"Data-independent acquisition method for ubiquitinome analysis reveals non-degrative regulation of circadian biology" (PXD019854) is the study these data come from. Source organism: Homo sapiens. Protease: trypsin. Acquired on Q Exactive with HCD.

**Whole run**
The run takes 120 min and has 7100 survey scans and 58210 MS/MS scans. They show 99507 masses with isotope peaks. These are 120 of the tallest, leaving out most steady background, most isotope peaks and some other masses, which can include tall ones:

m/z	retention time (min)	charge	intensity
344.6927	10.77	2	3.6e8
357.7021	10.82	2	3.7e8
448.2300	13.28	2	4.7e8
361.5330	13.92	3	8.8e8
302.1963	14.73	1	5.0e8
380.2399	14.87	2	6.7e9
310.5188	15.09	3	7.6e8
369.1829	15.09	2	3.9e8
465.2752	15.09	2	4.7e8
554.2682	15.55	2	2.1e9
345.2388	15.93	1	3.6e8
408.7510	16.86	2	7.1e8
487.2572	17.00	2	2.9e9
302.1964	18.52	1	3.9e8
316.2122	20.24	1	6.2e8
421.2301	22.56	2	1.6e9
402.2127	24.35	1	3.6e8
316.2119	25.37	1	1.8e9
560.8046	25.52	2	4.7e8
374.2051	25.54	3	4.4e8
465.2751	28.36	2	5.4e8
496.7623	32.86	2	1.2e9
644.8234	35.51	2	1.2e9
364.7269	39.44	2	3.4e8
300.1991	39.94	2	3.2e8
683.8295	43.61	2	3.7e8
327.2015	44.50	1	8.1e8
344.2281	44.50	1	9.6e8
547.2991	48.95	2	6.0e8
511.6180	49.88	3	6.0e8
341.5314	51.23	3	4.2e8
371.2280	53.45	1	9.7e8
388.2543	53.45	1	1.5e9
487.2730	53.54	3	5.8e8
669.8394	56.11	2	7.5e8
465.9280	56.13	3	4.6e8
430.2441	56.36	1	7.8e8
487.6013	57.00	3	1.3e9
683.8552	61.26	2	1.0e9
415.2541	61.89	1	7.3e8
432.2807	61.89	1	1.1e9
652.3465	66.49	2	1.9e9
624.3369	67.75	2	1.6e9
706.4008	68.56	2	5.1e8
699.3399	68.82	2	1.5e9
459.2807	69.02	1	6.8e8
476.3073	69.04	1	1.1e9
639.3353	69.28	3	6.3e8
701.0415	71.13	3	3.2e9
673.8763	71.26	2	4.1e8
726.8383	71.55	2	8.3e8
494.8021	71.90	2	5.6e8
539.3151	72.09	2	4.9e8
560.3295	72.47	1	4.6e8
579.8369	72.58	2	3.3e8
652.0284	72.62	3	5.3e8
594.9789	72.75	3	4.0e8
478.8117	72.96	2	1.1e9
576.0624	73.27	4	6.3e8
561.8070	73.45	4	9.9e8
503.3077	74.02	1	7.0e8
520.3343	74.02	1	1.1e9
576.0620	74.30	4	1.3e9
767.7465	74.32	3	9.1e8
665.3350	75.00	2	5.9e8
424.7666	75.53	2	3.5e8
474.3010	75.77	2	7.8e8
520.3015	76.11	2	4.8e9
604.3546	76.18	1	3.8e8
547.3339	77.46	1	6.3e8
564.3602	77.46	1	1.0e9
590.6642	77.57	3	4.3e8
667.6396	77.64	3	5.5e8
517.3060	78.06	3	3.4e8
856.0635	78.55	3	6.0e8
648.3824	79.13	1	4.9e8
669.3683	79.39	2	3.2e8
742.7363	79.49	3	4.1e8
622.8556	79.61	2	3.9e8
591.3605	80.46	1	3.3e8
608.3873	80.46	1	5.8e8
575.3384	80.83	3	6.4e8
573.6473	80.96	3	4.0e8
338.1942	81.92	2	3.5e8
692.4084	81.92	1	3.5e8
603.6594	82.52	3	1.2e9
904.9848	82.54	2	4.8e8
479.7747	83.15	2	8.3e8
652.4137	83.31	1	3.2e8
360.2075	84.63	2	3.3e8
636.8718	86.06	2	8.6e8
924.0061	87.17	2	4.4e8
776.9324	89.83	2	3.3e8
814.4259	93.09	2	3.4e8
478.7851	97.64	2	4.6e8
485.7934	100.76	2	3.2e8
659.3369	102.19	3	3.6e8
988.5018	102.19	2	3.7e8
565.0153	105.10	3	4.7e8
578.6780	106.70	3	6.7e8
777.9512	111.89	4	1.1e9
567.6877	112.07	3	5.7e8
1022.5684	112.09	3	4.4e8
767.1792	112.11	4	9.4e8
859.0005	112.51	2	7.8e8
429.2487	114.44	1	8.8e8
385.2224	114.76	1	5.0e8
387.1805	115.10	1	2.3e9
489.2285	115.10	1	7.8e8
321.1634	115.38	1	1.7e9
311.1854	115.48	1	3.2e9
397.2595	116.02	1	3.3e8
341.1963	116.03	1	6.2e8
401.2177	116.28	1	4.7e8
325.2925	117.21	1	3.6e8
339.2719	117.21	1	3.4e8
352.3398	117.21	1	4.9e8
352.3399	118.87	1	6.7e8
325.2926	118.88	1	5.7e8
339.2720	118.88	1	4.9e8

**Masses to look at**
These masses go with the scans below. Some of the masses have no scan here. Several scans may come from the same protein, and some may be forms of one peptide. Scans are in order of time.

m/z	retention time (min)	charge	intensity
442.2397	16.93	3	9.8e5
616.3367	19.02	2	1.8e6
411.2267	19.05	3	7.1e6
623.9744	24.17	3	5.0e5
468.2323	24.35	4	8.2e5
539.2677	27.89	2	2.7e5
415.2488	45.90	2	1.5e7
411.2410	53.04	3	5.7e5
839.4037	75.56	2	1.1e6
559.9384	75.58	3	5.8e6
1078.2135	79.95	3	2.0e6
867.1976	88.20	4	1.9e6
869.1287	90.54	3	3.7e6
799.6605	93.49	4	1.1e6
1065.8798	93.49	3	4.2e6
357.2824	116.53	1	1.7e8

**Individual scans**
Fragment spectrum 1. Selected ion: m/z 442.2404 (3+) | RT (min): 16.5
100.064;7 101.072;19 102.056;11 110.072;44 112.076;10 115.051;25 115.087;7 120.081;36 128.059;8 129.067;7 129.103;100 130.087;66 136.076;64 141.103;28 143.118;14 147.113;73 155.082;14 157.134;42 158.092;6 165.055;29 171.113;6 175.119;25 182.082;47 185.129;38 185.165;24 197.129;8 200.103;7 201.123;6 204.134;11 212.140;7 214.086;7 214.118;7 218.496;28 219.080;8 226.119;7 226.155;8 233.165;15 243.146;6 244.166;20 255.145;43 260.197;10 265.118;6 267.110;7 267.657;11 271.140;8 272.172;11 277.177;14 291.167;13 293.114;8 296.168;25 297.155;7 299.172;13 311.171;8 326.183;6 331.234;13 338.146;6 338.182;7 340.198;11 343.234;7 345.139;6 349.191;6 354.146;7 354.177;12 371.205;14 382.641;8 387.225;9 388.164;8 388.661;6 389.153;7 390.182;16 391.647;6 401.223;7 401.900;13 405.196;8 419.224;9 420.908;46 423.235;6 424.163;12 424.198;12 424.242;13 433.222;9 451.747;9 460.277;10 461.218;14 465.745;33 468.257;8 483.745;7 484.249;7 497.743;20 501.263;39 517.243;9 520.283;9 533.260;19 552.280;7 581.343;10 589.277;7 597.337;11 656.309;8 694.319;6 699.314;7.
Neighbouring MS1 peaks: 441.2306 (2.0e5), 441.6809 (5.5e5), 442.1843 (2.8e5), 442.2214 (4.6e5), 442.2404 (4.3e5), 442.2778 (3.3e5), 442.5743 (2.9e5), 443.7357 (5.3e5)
Proposed peptide: PK(gg)QLM(ox)HEALK [0.99]
Protein: Mediator of RNA polymerase II transcription subunit 12 (MED12, Q93074)
Annotation: y1 +K at 147.11; y2 +L at 260.20; y3 +A at 331.23; y4 +E at 460.28; y5 +H at 597.34; y5++ at 299.17; b2 +PK(gg) at 340.20; b3 +Q at 468.26; b4 +L at 581.34; b6++ +M(ox)H at 433.22; b7++ +E at 497.74; b8++ +A at 533.26; y1-H2O at 129.10; y1-NH3 at 130.09; b3-NH3++ at 226.12; prec-CH4SO+++ at 420.91; int. HEA at 338.15; Q immonium at 101.07; E immonium at 102.06; H immonium at 110.07

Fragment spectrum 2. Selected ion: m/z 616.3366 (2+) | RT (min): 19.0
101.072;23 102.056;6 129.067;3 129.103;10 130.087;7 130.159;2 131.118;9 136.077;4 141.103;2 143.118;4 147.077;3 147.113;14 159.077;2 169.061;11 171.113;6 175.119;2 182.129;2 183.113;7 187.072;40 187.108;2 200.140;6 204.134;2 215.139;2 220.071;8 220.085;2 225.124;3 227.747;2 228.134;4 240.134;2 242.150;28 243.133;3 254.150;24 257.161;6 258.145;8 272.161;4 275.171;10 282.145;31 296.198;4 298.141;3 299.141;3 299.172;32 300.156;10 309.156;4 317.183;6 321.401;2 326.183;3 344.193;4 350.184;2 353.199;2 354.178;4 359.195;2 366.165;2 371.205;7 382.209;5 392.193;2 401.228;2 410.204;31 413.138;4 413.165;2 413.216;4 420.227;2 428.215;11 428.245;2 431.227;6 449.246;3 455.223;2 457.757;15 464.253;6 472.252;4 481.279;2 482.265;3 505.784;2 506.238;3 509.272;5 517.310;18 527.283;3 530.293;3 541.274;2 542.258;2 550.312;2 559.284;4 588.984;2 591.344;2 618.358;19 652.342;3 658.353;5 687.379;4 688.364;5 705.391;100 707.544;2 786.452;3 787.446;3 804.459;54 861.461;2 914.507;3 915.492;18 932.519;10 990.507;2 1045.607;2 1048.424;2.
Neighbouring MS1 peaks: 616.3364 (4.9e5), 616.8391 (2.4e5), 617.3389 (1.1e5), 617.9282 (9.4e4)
Proposed peptide: EGLQVSTK(gg)QK [0.99]
Protein: Mediator of RNA polymerase II transcription subunit 12 (MED12, Q93074)
Annotation: y1 +K at 147.11; y2 +Q at 275.17; y3 +K(gg) at 517.31; y4 +T at 618.36; y5 +S at 705.39; y5++ at 353.20; y6 +V at 804.46; y7 +Q at 932.52; y8 +L at 1045.61; b2 +EG at 187.07; b3 +L at 300.16; b4 +Q at 428.22; b5 +V at 527.28; y1-H2O at 129.10; y1-NH3 at 130.09; y2-H2O at 257.16; y2-NH3 at 258.15; y5-H2O at 687.38; y5-NH3 at 688.36; y5-H2O++ at 344.19; y6-H2O at 786.45; y7-H2O at 914.51; y7-NH3 at 915.49; y7-H2O++ at 457.76; b2-H2O at 169.06; b3-H2O at 282.15; b4-H2O at 410.20; b5-H2O at 509.27; a1 at 102.06; a2 at 159.08; a3 at 272.16; int. GL-CO at 143.12; int. GL at 171.11; int. VS at 187.11; int. QV-CO at 200.14; int. QV at 228.13; int. LQ at 242.15; int. GLQ at 299.17; int. K(gg)Q at 371.21; int. STK(gg)-H2O at 413.22; int. STK(gg) at 431.23; int. TK(gg)Q at 472.25; int. VSTK(gg) at 530.29; int. STK(gg)Q at 559.28; Q immonium at 101.07

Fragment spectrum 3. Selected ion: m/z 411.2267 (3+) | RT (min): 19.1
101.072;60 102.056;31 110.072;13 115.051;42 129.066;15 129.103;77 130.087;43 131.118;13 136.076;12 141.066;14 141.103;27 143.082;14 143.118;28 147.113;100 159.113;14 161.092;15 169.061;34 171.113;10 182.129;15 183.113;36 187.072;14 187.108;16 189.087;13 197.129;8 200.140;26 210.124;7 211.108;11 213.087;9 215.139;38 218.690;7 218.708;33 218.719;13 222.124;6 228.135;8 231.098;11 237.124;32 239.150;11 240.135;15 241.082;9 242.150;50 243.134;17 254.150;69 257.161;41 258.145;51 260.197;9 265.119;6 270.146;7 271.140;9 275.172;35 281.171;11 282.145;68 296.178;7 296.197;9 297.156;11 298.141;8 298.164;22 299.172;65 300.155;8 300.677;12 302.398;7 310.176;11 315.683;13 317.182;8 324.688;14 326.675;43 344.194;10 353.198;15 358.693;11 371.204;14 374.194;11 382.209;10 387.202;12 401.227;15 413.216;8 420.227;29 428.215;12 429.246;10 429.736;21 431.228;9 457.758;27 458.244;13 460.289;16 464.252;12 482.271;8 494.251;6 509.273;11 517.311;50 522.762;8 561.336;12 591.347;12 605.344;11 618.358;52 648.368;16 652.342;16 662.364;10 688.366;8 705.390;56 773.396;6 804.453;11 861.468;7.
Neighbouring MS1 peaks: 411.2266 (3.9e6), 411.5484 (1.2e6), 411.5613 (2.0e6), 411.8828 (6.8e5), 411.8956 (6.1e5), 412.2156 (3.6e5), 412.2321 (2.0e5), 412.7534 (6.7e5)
Same neutral mass as scan 2, in a different charge state and at about the same time. Recurring here: that scan's b4, y1, y2, y3, y4, y5, y5++ and y6.
Proposed peptide: EGLQVSTK(gg)QK [0.99]
Protein: Mediator of RNA polymerase II transcription subunit 12 (MED12, Q93074)
Annotation: y1 +K at 147.11; y2 +Q at 275.17; y3 +K(gg) at 517.31; y4 +T at 618.36; y5 +S at 705.39; y5++ at 353.20; y6 +V at 804.45; b2 +EG at 187.07; b3 +L at 300.16; b4 +Q at 428.22; y1-H2O at 129.10; y1-NH3 at 130.09; y2-H2O at 257.16; y2-NH3 at 258.15; y4-H2O++ at 300.68; y5-NH3 at 688.37; y5-H2O++ at 344.19; y7-H2O++ at 457.76; y7-NH3++ at 458.24; b2-H2O at 169.06; b3-H2O at 282.15; b5-H2O at 509.27; a1 at 102.06; int. GLQ at 299.17; int. STK(gg)-H2O at 413.22; int. STK(gg) at 431.23; Q immonium at 101.07

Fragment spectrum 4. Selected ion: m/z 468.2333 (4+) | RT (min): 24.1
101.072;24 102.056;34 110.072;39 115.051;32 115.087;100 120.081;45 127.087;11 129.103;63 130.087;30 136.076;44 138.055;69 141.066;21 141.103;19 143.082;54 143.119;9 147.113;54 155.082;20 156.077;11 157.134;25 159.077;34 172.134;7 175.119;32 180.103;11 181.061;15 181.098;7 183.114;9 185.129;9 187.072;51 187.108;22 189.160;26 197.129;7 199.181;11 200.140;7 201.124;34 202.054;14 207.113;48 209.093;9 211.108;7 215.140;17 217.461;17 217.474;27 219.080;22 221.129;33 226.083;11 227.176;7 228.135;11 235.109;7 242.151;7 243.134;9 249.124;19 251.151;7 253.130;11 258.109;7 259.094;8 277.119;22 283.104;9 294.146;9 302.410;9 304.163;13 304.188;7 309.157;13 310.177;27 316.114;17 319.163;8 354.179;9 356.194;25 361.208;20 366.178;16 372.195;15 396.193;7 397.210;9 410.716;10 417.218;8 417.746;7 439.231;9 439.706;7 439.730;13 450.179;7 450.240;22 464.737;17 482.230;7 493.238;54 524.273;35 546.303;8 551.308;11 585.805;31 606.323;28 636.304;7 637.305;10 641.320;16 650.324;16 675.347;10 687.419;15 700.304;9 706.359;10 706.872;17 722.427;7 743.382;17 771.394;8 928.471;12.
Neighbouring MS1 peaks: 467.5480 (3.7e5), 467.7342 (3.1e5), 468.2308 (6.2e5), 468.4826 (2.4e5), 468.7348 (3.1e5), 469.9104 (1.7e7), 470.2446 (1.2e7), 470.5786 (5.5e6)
Proposed peptide: AAGEELEK(gg)GQHLGSSSR [0.99]
Protein: Mediator of RNA polymerase II transcription subunit 12 (MED12, Q93074)
Annotation: y1 +R at 175.12; y5 at 493.24; y6 +L at 606.32; y7 +H at 743.38; y7++ at 372.20; y9 +GQ at 928.47; y9++ at 464.74; y10++ +K(gg) at 585.81; y11++ +E at 650.32; y12++ +L at 706.87; y13++ +E at 771.39; b2 +AA at 143.08; y11-H2O++ at 641.32; a2 at 115.09; int. AGE at 258.11; int. GEE at 316.11; Q immonium at 101.07; E immonium at 102.06; H immonium at 110.07

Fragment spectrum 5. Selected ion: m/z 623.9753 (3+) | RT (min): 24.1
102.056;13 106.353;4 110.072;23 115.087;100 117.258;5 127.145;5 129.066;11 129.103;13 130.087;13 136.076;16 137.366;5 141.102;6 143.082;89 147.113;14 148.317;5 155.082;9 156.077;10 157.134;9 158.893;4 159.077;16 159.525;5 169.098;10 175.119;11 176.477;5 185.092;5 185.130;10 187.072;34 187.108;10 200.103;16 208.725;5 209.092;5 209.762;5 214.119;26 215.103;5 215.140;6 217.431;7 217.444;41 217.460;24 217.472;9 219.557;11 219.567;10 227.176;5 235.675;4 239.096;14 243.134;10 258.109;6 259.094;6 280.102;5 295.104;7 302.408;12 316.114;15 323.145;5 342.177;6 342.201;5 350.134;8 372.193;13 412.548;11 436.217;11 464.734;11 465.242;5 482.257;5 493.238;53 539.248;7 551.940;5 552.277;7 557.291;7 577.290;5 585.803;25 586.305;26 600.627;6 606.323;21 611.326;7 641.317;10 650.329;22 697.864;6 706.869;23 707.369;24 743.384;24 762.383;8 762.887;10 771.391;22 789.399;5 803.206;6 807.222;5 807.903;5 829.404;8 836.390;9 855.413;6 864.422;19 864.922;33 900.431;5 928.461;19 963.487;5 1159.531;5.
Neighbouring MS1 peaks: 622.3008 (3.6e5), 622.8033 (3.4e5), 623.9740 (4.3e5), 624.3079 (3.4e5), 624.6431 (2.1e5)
Same neutral mass as scan 4, in a different charge state and at about the same time. Shared peaks include that scan's y7, y7++, y9, y9++, y10++, y11++, y12++ and y13++.
Proposed peptide: AAGEELEK(gg)GQHLGSSSR [0.99]
Protein: Mediator of RNA polymerase II transcription subunit 12 (MED12, Q93074)
Annotation: y1 +R at 175.12; y4 +SSS at 436.22; y5 +G at 493.24; y6 +L at 606.32; y7 +H at 743.38; y7++ at 372.19; y9 +GQ at 928.46; y9++ at 464.73; y10++ +K(gg) at 585.80; y11++ +E at 650.33; y12++ +L at 706.87; y13++ +E at 771.39; y15++ +GE at 864.42; b2 +AA at 143.08; b3 +G at 200.10; y10-NH3++ at 577.29; y11-H2O++ at 641.32; y12-H2O++ at 697.86; y13-H2O++ at 762.38; y15-H2O++ at 855.41; a2 at 115.09; int. AG at 129.07; int. GE-CO at 159.08; int. GE at 187.07; int. EL-CO at 215.14; int. EL at 243.13; int. AGE at 258.11; int. EE at 259.09; int. GEE at 316.11; int. GQH at 323.15; E immonium at 102.06; H immonium at 110.07; y10++ 13C at 586.31; y12++ 13C at 707.37; y13-H2O++ 13C at 762.89; y15++ 13C at 864.92

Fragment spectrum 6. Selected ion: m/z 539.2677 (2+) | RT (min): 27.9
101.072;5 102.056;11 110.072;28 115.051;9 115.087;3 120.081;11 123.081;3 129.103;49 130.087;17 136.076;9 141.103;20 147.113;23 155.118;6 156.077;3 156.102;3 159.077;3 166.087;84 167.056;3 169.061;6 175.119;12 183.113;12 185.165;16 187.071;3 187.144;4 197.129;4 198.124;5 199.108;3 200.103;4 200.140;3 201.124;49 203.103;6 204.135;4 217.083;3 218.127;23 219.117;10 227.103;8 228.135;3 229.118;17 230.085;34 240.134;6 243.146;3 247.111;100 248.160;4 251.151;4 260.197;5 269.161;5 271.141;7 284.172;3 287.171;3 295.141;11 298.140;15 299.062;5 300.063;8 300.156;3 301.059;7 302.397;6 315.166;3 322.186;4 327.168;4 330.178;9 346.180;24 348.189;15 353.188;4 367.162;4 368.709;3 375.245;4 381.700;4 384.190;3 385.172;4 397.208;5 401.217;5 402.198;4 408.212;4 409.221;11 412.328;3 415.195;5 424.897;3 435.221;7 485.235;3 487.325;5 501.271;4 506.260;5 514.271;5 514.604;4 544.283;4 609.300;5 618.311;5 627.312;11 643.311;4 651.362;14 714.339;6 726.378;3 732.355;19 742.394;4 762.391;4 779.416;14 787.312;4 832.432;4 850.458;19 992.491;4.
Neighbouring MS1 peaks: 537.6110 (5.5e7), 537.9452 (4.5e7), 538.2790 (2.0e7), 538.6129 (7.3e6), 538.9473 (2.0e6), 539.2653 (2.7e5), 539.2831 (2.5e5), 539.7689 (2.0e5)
Proposed peptide: VM(ox)VPEASK(gg)S [0.99]
Protein: Hydroxyacyl-thioester dehydratase type 2, mitochondrial (HTD2, P86397)
Annotation: y2 +K(gg)S at 348.19; y3 +S at 435.22; y4 +A at 506.26; y6 +PE at 732.36; b2 +VM(ox) at 247.11; b3 +V at 346.18; b6 +PEA at 643.31; y2-H2O at 330.18; y6-H2O at 714.34; b2-CH4SO at 183.11; a2 at 219.12; E immonium at 102.06

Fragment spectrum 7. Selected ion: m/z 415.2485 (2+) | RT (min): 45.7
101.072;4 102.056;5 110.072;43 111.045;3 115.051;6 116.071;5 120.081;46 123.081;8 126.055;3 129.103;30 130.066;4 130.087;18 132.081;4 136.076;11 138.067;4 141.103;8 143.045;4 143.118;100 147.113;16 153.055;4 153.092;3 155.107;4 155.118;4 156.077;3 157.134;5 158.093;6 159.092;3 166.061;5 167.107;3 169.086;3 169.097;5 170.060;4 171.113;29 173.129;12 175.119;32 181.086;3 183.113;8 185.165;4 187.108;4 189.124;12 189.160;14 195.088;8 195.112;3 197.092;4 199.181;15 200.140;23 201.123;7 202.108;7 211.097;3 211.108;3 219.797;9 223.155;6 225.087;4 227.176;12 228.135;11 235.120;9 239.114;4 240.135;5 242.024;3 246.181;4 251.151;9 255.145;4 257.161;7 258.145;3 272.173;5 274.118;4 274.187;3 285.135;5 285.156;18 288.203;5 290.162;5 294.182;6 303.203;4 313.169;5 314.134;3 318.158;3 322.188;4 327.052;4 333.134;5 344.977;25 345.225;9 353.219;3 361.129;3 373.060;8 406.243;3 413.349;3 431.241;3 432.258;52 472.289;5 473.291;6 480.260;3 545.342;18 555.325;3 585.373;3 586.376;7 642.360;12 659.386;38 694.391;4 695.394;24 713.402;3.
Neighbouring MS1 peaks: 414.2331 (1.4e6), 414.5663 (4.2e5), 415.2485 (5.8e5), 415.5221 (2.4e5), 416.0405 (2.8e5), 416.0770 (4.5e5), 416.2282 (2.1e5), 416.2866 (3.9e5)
Proposed peptide: GLNISAVR [0.90]
Protein: Eukaryotic translation initiation factor 4B (EIF4B, P23588)
Annotation: y1 +R at 175.12; y2 +V at 274.19; y3 +A at 345.23; y4 +S at 432.26; y5 +I at 545.34; y6 +N at 659.39; b2 +GL at 171.11; b3 +N at 285.16; y1-NH3 at 158.09; y6-NH3 at 642.36; a2 at 143.12; a3 at 257.16; prec-H2O++ at 406.24; int. SAV-H2O at 240.14; int. SAV at 258.15

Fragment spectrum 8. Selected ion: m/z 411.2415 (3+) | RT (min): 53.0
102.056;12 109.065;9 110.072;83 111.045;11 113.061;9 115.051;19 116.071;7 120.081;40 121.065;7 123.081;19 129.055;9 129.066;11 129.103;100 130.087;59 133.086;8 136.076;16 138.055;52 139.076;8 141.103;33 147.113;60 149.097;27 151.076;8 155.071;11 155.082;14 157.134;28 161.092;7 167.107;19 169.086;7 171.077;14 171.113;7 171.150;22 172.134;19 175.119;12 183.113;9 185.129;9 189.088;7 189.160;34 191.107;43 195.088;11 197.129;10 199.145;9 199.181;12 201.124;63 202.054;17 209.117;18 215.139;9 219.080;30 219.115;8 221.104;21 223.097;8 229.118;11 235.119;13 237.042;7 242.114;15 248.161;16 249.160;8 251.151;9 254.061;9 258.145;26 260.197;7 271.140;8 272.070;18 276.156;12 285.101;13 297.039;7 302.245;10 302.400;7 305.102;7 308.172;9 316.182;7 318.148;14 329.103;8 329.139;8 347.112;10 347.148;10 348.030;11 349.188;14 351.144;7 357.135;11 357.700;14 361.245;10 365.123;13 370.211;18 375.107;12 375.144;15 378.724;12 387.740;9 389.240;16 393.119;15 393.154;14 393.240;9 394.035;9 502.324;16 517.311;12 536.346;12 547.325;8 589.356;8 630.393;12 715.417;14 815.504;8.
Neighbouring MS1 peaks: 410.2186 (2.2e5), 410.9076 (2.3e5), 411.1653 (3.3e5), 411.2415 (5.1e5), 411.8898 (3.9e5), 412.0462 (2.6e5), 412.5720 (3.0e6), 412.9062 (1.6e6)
Proposed peptide: AM(ox)VVAK(gg)LLEK [0.90]
Protein: Mediator of RNA polymerase II transcription subunit 12 (MED12, Q93074)
Annotation: y1 +K at 147.11; y2 +E at 276.16; y3 +L at 389.24; y4 +L at 502.32; y6 +AK(gg) at 815.50; b2 +AM(ox) at 219.08; b3 +V at 318.15; y1-H2O at 129.10; y1-NH3 at 130.09; y2-H2O at 258.15; b2-CH4SO at 155.08; E immonium at 102.06

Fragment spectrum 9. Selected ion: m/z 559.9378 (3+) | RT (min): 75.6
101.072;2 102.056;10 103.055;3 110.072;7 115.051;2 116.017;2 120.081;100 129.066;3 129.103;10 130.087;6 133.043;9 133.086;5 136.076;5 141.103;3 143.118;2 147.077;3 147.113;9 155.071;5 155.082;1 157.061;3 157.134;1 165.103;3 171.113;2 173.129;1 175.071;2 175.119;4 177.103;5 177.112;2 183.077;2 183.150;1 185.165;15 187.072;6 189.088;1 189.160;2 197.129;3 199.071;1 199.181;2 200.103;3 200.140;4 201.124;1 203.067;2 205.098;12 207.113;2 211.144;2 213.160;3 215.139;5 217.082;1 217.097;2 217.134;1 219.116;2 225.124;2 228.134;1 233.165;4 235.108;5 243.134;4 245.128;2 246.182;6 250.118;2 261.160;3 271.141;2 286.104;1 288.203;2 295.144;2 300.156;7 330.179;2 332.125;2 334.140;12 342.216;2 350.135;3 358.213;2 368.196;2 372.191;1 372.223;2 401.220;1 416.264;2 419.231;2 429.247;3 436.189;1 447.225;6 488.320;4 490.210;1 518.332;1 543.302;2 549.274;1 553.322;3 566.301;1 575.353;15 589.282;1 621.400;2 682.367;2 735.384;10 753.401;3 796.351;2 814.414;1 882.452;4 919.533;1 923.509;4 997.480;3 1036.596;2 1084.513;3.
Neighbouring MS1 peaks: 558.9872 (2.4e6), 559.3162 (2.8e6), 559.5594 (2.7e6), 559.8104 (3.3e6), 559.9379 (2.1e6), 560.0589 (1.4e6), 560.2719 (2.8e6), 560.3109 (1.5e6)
Proposed peptide: FGELFSDFC(cam)SK(gg)VK [0.99]
Protein: Mediator of RNA polymerase II transcription subunit 12 (MED12, Q93074)
Annotation: y1 +K at 147.11; y2 +V at 246.18; y3 +K(gg) at 488.32; y4 +S at 575.35; y5 +C(cam) at 735.38; y5++ at 368.20; y6 +F at 882.45; y7 +D at 997.48; y8 +S at 1084.51; b2 +FG at 205.10; b3 +E at 334.14; b4 +L at 447.23; b7 +FSD at 796.35; y1-H2O at 129.10; y1-NH3 at 130.09; a2 at 177.10; a4 at 419.23; int. SD-CO at 175.07; int. GE at 187.07; int. SD at 203.07; int. FS-CO at 207.11; int. EL-CO at 215.14; int. FS-H2O at 217.10; int. EL-H2O at 225.12; int. LF-CO at 233.17; int. FS at 235.11; int. EL at 243.13; int. LF at 261.16; int. GEL at 300.16; int. SK(gg) at 330.18; int. FSD-H2O at 332.13; int. K(gg)V at 342.22; int. FSD at 350.14; int. SK(gg)V at 429.25; int. C(cam)SK(gg) at 490.21; int. C(cam)SK(gg)V at 589.28; E immonium at 102.06; F immonium at 120.08; C(cam) immonium at 133.04

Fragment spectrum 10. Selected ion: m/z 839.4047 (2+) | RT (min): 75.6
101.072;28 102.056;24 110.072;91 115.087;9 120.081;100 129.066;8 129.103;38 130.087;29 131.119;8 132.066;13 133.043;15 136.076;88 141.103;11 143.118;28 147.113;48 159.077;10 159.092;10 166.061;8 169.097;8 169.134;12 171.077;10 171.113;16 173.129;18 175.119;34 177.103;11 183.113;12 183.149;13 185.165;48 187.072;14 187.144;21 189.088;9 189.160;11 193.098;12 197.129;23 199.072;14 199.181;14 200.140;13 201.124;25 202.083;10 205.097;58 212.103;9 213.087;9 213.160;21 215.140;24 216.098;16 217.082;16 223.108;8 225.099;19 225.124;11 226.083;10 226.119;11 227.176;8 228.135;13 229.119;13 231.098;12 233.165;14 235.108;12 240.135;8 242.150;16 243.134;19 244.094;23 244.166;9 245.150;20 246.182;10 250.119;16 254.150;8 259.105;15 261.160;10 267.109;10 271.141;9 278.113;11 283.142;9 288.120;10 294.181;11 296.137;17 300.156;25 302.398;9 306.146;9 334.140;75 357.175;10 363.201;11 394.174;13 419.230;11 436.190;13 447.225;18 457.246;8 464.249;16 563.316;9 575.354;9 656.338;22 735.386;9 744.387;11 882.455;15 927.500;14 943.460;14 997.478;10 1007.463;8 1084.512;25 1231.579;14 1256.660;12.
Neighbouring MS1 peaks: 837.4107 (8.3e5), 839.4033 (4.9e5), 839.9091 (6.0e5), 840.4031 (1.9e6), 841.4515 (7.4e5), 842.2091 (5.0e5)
The same neutral mass as scan 9, in a different charge state and at about the same time. Shared peaks include scan 9's b4, y1, y2, y4, y5, y6, y7 and y8.
Proposed peptide: FGELFSDFC(cam)SK(gg)VK [0.99]
Protein: Mediator of RNA polymerase II transcription subunit 12 (MED12, Q93074)
Annotation: y1 +K at 147.11; y2 +V at 246.18; y4 +SK(gg) at 575.35; y5 +C(cam) at 735.39; y6 +F at 882.46; y7 +D at 997.48; y8 +S at 1084.51; y9 +F at 1231.58; b2 +FG at 205.10; b3 +E at 334.14; b4 +L at 447.23; y1-H2O at 129.10; y1-NH3 at 130.09; a2 at 177.10; a3 at 306.15; a4 at 419.23; int. GEL at 300.16; E immonium at 102.06; F immonium at 120.08; C(cam) immonium at 133.04

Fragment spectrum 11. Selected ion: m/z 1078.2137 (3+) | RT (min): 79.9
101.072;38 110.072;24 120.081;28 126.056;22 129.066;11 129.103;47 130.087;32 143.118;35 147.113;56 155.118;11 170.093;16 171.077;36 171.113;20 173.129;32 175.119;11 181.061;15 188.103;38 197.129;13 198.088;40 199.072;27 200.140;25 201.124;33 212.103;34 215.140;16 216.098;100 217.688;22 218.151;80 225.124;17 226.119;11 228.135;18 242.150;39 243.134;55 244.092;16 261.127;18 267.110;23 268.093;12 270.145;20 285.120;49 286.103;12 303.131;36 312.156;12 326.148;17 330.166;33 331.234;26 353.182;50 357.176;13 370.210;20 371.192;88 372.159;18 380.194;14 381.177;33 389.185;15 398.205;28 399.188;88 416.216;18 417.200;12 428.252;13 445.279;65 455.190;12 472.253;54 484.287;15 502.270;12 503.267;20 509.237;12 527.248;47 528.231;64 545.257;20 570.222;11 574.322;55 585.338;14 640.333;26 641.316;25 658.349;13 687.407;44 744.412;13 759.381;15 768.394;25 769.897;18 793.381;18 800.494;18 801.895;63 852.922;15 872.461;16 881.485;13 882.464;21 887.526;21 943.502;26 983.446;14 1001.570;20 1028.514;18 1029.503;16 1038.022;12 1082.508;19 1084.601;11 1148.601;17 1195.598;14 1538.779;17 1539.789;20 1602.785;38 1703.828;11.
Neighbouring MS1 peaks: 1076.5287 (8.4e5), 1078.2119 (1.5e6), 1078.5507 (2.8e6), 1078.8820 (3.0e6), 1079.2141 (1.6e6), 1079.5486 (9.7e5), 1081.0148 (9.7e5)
Proposed peptide: QSSLELQLM(ox)IK(gg)QTPNNEM(ox)NSLLENIAK [0.99]
Protein: Mediator of RNA polymerase II transcription subunit 12 (MED12, Q93074)
Annotation: y1 +K at 147.11; y2 +A at 218.15; y3 +I at 331.23; y4 +N at 445.28; y5 +E at 574.32; y6 +L at 687.41; y7 +L at 800.49; y8 +S at 887.53; y9 +N at 1001.57; y10 +M(ox) at 1148.60; y14 at 1602.79; y14++ at 801.90; y15 +T at 1703.83; b2 +QS at 216.10; b3 +S at 303.13; b4 +L at 416.22; b5 +E at 545.26; b6 +L at 658.35; y1-H2O at 129.10; y1-NH3 at 130.09; y2-H2O at 200.14; y2-NH3 at 201.12; y4-NH3 at 428.25; y10-CH4SO at 1084.60; y14-CH4SO at 1538.78; y14-CH4SO++ at 769.90; y14-NH3++ at 793.38; b2-H2O at 198.09; b2-NH3 at 199.07; b3-H2O at 285.12; b3-NH3 at 286.10; b4-H2O at 398.21; b4-NH3 at 399.19; b5-H2O at 527.25; b5-NH3 at 528.23; b6-H2O at 640.33; b6-NH3 at 641.32; b7-H2O at 768.39; b8-NH3 at 882.46; b9-H2O at 1028.51; b9-NH3 at 1029.50; a1 at 101.07; a2 at 188.10; int. PN at 212.10; int. LE-CO at 215.14; int. LE-H2O at 225.12; int. NI at 228.14; int. LQ at 242.15; int. LE at 243.13; int. NE at 244.09; int. LM(ox) at 261.13; int. SLE-H2O at 312.16; int. PNN at 326.15; int. SLE at 330.17; int. ELQ-H2O at 353.18; int. LEN at 357.18; int. ELQ at 371.19; int. QLM(ox) at 389.19; int. SSLE at 417.20; int. PNNE at 455.19; int. K(gg)QT at 472.25; int. IK(gg)Q at 484.29; int. LQLM(ox) at 502.27; int. M(ox)IK(gg) at 503.27; int. IK(gg)QT at 585.34; y14-CH4SO 13C at 1539.79

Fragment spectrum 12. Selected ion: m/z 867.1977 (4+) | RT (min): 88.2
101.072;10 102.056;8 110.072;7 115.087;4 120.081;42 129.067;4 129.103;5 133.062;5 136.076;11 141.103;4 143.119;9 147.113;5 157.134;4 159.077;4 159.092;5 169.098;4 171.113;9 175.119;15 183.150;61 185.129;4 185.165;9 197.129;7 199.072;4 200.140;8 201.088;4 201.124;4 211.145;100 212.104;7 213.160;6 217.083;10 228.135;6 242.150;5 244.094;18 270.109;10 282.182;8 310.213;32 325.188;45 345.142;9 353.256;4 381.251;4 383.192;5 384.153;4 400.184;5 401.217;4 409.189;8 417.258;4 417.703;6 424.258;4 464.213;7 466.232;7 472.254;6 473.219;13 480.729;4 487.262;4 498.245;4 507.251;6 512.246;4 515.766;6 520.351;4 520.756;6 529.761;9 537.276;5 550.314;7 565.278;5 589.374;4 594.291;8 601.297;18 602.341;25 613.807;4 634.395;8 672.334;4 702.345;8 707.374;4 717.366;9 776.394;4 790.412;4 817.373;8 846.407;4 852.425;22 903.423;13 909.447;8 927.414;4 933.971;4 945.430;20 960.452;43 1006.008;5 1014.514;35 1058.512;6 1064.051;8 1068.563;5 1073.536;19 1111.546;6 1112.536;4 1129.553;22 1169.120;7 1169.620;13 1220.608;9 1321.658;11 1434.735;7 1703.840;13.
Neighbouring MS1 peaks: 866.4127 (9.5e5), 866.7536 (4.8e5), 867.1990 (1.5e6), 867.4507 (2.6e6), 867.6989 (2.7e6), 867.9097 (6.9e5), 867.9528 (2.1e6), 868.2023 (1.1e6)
Proposed peptide: K(gg)GTAETDQLAPIVPLNPGDLTFLGGEDGQK(gg)R [0.80]; or other [0.20]
Protein: Mediator of RNA polymerase II transcription subunit 12 (MED12, Q93074), if the peptide is right
Annotation: y1 +R at 175.12; y2 +K(gg) at 417.26; y4 +GQ at 602.34; y5 +D at 717.37; y6 +E at 846.41; y7 +G at 903.42; y8 +G at 960.45; y8++ at 480.73; y9 +L at 1073.54; y9++ at 537.28; y10 +F at 1220.61; y11 +T at 1321.66; y12 +L at 1434.74; y15 +PGD at 1703.84; y15++ at 852.43; y16++ +N at 909.45; y18++ +PL at 1014.51; y19++ +V at 1064.05; y21++ +PI at 1169.12; b3 +K(gg)GT at 401.22; b4 +A at 472.25; b5 +E at 601.30; b6 +T at 702.35; b7 +D at 817.37; b7++ at 409.19; b8 +Q at 945.43; b8++ at 473.22; b9 +L at 1058.51; b9++ at 529.76; b10 +A at 1129.55; b10++ at 565.28; b11++ +P at 613.81; y18-NH3++ at 1006.01; b7-H2O++ at 400.18; b8-H2O at 927.41; b8-H2O++ at 464.21; b9-H2O++ at 520.76; b10-H2O at 1111.55; b10-NH3 at 1112.54; int. AP-CO at 141.10; int. LG-CO at 143.12; int. LA-CO at 157.13; int. GT at 159.08; int. AP at 169.10; int. LG at 171.11; int. PI-CO at 183.15; int. LA at 185.13; int. IV-CO at 185.17; int. VP at 197.13; int. TD-H2O at 199.07; int. LN-CO at 200.14; int. AE at 201.09; int. PI at 211.15; int. NP at 212.10; int. IV at 213.16; int. TD at 217.08; int. LN at 228.14; int. QL at 242.15; int. DQ at 244.09; int. PGD at 270.11; int. LAP at 282.18; int. PIV at 310.21; int. PLN at 325.19; int. TDQ at 345.14; int. APIV at 381.25; int. PGDL at 383.19; int. NPGD at 384.15; int. VPLN at 424.26; int. PIVPL at 520.35; int. PLNPGD at 594.29; int. PIVPLN at 634.40; Q immonium at 101.07; E immonium at 102.06; F immonium at 120.08; y21++ 13C at 1169.62

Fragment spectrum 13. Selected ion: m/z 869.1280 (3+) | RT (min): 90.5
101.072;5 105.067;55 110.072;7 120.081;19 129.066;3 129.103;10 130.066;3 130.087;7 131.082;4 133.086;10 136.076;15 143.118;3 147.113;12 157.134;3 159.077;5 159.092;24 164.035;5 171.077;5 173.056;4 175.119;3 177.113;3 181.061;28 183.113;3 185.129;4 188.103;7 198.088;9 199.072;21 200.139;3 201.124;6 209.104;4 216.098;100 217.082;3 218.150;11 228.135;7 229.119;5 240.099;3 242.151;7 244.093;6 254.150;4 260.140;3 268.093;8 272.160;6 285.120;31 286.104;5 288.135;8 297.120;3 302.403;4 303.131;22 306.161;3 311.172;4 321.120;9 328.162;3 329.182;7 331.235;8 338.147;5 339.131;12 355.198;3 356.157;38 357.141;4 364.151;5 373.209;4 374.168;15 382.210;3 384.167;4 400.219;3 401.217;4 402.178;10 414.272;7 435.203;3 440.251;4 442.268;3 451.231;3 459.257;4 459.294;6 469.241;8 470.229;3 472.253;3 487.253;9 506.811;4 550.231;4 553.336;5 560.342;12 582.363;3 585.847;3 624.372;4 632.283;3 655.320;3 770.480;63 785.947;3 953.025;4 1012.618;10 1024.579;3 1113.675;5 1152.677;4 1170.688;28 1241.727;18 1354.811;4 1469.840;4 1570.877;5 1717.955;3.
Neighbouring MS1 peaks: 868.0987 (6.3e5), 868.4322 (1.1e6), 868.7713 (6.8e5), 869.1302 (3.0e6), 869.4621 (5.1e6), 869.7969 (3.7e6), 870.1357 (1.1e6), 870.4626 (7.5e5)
Proposed peptide: SQSAINTWFTDLAGTK(gg)PLTQLAK [0.99]
Protein: Mediator of RNA polymerase II transcription subunit 12 (MED12, Q93074)
Annotation: y1 +K at 147.11; y2 +A at 218.15; y3 +L at 331.24; y4 +Q at 459.29; y5 +T at 560.34; y7 +PL at 770.48; y8 +K(gg) at 1012.62; y8++ at 506.81; y9 +T at 1113.68; y10 +G at 1170.69; y10++ at 585.85; y11 +A at 1241.73; y12 +L at 1354.81; y13 +D at 1469.84; y14 +T at 1570.88; y14++ at 785.95; y15 +F at 1717.96; b2 +SQ at 216.10; b3 +S at 303.13; b4 +A at 374.17; b5 +I at 487.25; y1-H2O at 129.10; y1-NH3 at 130.09; y2-H2O at 200.14; y2-NH3 at 201.12; y4-NH3 at 442.27; y5-NH3++ at 272.16; y10-H2O at 1152.68; b2-H2O at 198.09; b2-NH3 at 199.07; b3-H2O at 285.12; b3-NH3 at 286.10; b4-H2O at 356.16; b4-NH3 at 357.14; b5-H2O at 469.24; b5-NH3 at 470.23; a2 at 188.10; a5 at 459.26; int. AG at 129.07; int. SA-CO at 131.08; int. AI-CO at 157.13; int. SA at 159.08; int. AI at 185.13; int. TD at 217.08; int. IN at 228.14; int. DL at 229.12; int. QL at 242.15; int. TW-CO at 260.14; int. TW at 288.14; int. INT-H2O at 311.17; int. INT at 329.18; int. FTD at 364.15; int. NTW-H2O at 384.17; int. QSAI at 400.22; int. GTK(gg) at 401.22; int. NTW at 402.18; int. TWF at 435.20; int. PLTQ at 440.25; int. AGTK(gg) at 472.25; int. WFTD at 550.23; int. PLTQL at 553.34; int. PLTQLA at 624.37; Q immonium at 101.07; F immonium at 120.08; W immonium at 159.09

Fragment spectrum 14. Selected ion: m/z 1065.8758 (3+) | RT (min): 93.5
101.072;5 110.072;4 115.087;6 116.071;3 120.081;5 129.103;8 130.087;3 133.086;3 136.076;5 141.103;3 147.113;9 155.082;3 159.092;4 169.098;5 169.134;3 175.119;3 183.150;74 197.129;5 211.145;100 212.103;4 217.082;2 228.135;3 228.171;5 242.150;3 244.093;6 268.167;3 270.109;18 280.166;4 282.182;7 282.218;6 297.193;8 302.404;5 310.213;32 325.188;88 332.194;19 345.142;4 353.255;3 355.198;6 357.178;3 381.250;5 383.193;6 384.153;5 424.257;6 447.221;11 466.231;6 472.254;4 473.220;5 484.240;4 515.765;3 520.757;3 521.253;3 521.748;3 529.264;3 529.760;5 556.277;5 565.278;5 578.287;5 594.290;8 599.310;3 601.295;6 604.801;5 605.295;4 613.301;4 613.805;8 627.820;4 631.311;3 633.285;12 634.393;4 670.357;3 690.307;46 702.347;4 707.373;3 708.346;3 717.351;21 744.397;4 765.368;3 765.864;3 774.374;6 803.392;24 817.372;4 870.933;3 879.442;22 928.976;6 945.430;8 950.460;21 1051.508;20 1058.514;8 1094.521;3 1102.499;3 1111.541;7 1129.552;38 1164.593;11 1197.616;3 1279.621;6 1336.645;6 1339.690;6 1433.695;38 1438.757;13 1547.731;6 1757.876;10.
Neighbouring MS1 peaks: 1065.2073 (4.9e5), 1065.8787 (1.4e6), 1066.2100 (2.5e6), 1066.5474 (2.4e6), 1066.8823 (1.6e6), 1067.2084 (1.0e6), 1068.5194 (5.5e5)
Proposed peptide: K(gg)GTAETDQLAPIVPLNPGDLTFLGGEDGQK [0.99]
Protein: Mediator of RNA polymerase II transcription subunit 12 (MED12, Q93074)
Annotation: y1 +K at 147.11; y3 +GQ at 332.19; y4 +D at 447.22; y6 +GE at 633.29; y7 +G at 690.31; y8 +L at 803.39; y9 +F at 950.46; y10 +T at 1051.51; y11 +L at 1164.59; y12 +D at 1279.62; y13 +G at 1336.65; y14 +P at 1433.70; y14++ at 717.35; y15 +N at 1547.73; y15++ at 774.37; y17 +PL at 1757.88; y17++ at 879.44; y18++ +V at 928.98; b4 at 472.25; b5 +E at 601.30; b6 +T at 702.35; b7 +D at 817.37; b8 +Q at 945.43; b8++ at 473.22; b9 +L at 1058.51; b9++ at 529.76; b10 +A at 1129.55; b10++ at 565.28; b11++ +P at 613.81; b12 +I at 1339.69; b13 +V at 1438.76; y1-H2O at 129.10; y1-NH3 at 130.09; y12-H2O++ at 631.31; y14-H2O++ at 708.35; y15-H2O++ at 765.37; y15-NH3++ at 765.86; y17-NH3++ at 870.93; b9-H2O++ at 520.76; b9-NH3++ at 521.25; b10-H2O at 1111.54; b10-H2O++ at 556.28; b11-H2O++ at 604.80; b11-NH3++ at 605.30; int. AP-CO at 141.10; int. PG at 155.08; int. AP at 169.10; int. VP-CO at 169.13; int. PI-CO at 183.15; int. VP at 197.13; int. PI at 211.15; int. NP at 212.10; int. TD at 217.08; int. LN at 228.14; int. QL at 242.15; int. DQ at 244.09; int. PGD at 270.11; int. LAP at 282.18; int. PIV at 310.21; int. PLN at 325.19; int. TDQ at 345.14; int. DQL at 357.18; int. APIV at 381.25; int. PGDL at 383.19; int. NPGD at 384.15; int. VPLN at 424.26; int. PGDLT at 484.24; int. PLNPGD at 594.29; int. PIVPLN at 634.39; Q immonium at 101.07; F immonium at 120.08

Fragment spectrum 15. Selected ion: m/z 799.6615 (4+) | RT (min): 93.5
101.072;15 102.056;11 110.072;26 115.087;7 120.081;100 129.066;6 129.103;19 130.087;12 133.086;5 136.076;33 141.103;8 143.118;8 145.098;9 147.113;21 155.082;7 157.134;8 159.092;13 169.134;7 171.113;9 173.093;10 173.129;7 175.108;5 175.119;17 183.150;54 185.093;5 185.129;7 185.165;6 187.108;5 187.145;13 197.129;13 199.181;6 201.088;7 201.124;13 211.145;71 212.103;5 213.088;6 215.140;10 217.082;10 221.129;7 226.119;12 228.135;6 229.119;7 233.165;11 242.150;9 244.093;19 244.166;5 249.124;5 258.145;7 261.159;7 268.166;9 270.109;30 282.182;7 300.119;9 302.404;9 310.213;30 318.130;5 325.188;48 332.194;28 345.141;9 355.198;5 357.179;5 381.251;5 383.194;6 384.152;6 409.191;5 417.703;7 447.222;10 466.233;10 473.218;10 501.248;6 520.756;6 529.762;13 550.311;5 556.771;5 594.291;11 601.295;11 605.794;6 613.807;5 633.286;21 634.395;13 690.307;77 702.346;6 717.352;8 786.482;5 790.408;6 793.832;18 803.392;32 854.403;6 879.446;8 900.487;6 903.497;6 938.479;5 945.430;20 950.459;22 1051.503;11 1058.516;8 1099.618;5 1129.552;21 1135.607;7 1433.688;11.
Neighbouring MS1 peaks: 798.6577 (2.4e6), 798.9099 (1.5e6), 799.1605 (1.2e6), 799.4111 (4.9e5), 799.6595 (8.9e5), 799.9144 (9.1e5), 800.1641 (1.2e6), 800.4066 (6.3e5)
The same neutral mass as scan 14, in a different charge state and at about the same time. Recurring here: that scan's y6, y7, y8, y9, y10, y14, y14++ and y17++.
Proposed peptide: K(gg)GTAETDQLAPIVPLNPGDLTFLGGEDGQK [0.99]
Protein: Mediator of RNA polymerase II transcription subunit 12 (MED12, Q93074)
Annotation: y1 +K at 147.11; y3 +GQ at 332.19; y4 +D at 447.22; y6 +GE at 633.29; y7 +G at 690.31; y8 +L at 803.39; y9 +F at 950.46; y10 +T at 1051.50; y14 at 1433.69; y14++ at 717.35; y17++ +PLN at 879.45; b5 at 601.30; b6 +T at 702.35; b7++ +D at 409.19; b8 +Q at 945.43; b8++ at 473.22; b9 +L at 1058.52; b9++ at 529.76; b10 +A at 1129.55; b11++ +P at 613.81; y1-H2O at 129.10; y1-NH3 at 130.09; y2-NH3 at 258.15; b9-H2O++ at 520.76; b10-NH3++ at 556.77; int. LGG at 228.14; int. GGE at 244.09; int. PGD at 270.11; int. LAP at 282.18; int. PIV at 310.21; int. PLN at 325.19; int. TDQ at 345.14; int. DQL at 357.18; int. APIV at 381.25; int. PGDL at 383.19; int. NPGD at 384.15; int. PLNPGD at 594.29; int. PIVPLN at 634.40; Q immonium at 101.07; E immonium at 102.06; F immonium at 120.08

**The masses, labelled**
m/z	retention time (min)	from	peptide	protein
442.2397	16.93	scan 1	PK(gg)QLM(ox)HEALK	MED12
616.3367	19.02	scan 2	EGLQVSTK(gg)QK	MED12
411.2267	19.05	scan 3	EGLQVSTK(gg)QK	MED12
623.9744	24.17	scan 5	AAGEELEK(gg)GQHLGSSSR	MED12
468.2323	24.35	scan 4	AAGEELEK(gg)GQHLGSSSR	MED12
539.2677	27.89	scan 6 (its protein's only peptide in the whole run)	VM(ox)VPEASK(gg)S	HTD2 (rests on one peptide)
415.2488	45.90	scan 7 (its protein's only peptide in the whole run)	GLNISAVR	EIF4B (rests on one peptide)
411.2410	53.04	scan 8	AM(ox)VVAK(gg)LLEK	MED12
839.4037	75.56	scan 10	FGELFSDFC(cam)SK(gg)VK	MED12
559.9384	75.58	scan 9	FGELFSDFC(cam)SK(gg)VK	MED12
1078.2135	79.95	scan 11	QSSLELQLM(ox)IK(gg)QTPNNEM(ox)NSLLENIAK	MED12
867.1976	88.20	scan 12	K(gg)GTAETDQLAPIVPLNPGDLTFLGGEDGQK(gg)R (uncertain)	MED12, if the peptide is right
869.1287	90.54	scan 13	SQSAINTWFTDLAGTK(gg)PLTQLAK	MED12
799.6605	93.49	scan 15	K(gg)GTAETDQLAPIVPLNPGDLTFLGGEDGQK	MED12
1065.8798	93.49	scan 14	K(gg)GTAETDQLAPIVPLNPGDLTFLGGEDGQK	MED12
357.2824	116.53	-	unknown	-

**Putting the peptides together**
- Scans 1, 2, 3, 4, 5, 8, 9, 10, 11, 13, 14 and 15: 8 peptides of Mediator of RNA polymerase II transcription subunit 12 (MED12, Q93074). These scans cover residues 109-131, 522-531, 785-814, 989-1001, 1358-1384, 1446-1462, 1525-1534 and 1675-1684 of its 2177 residues. Scan 12 may belong here too.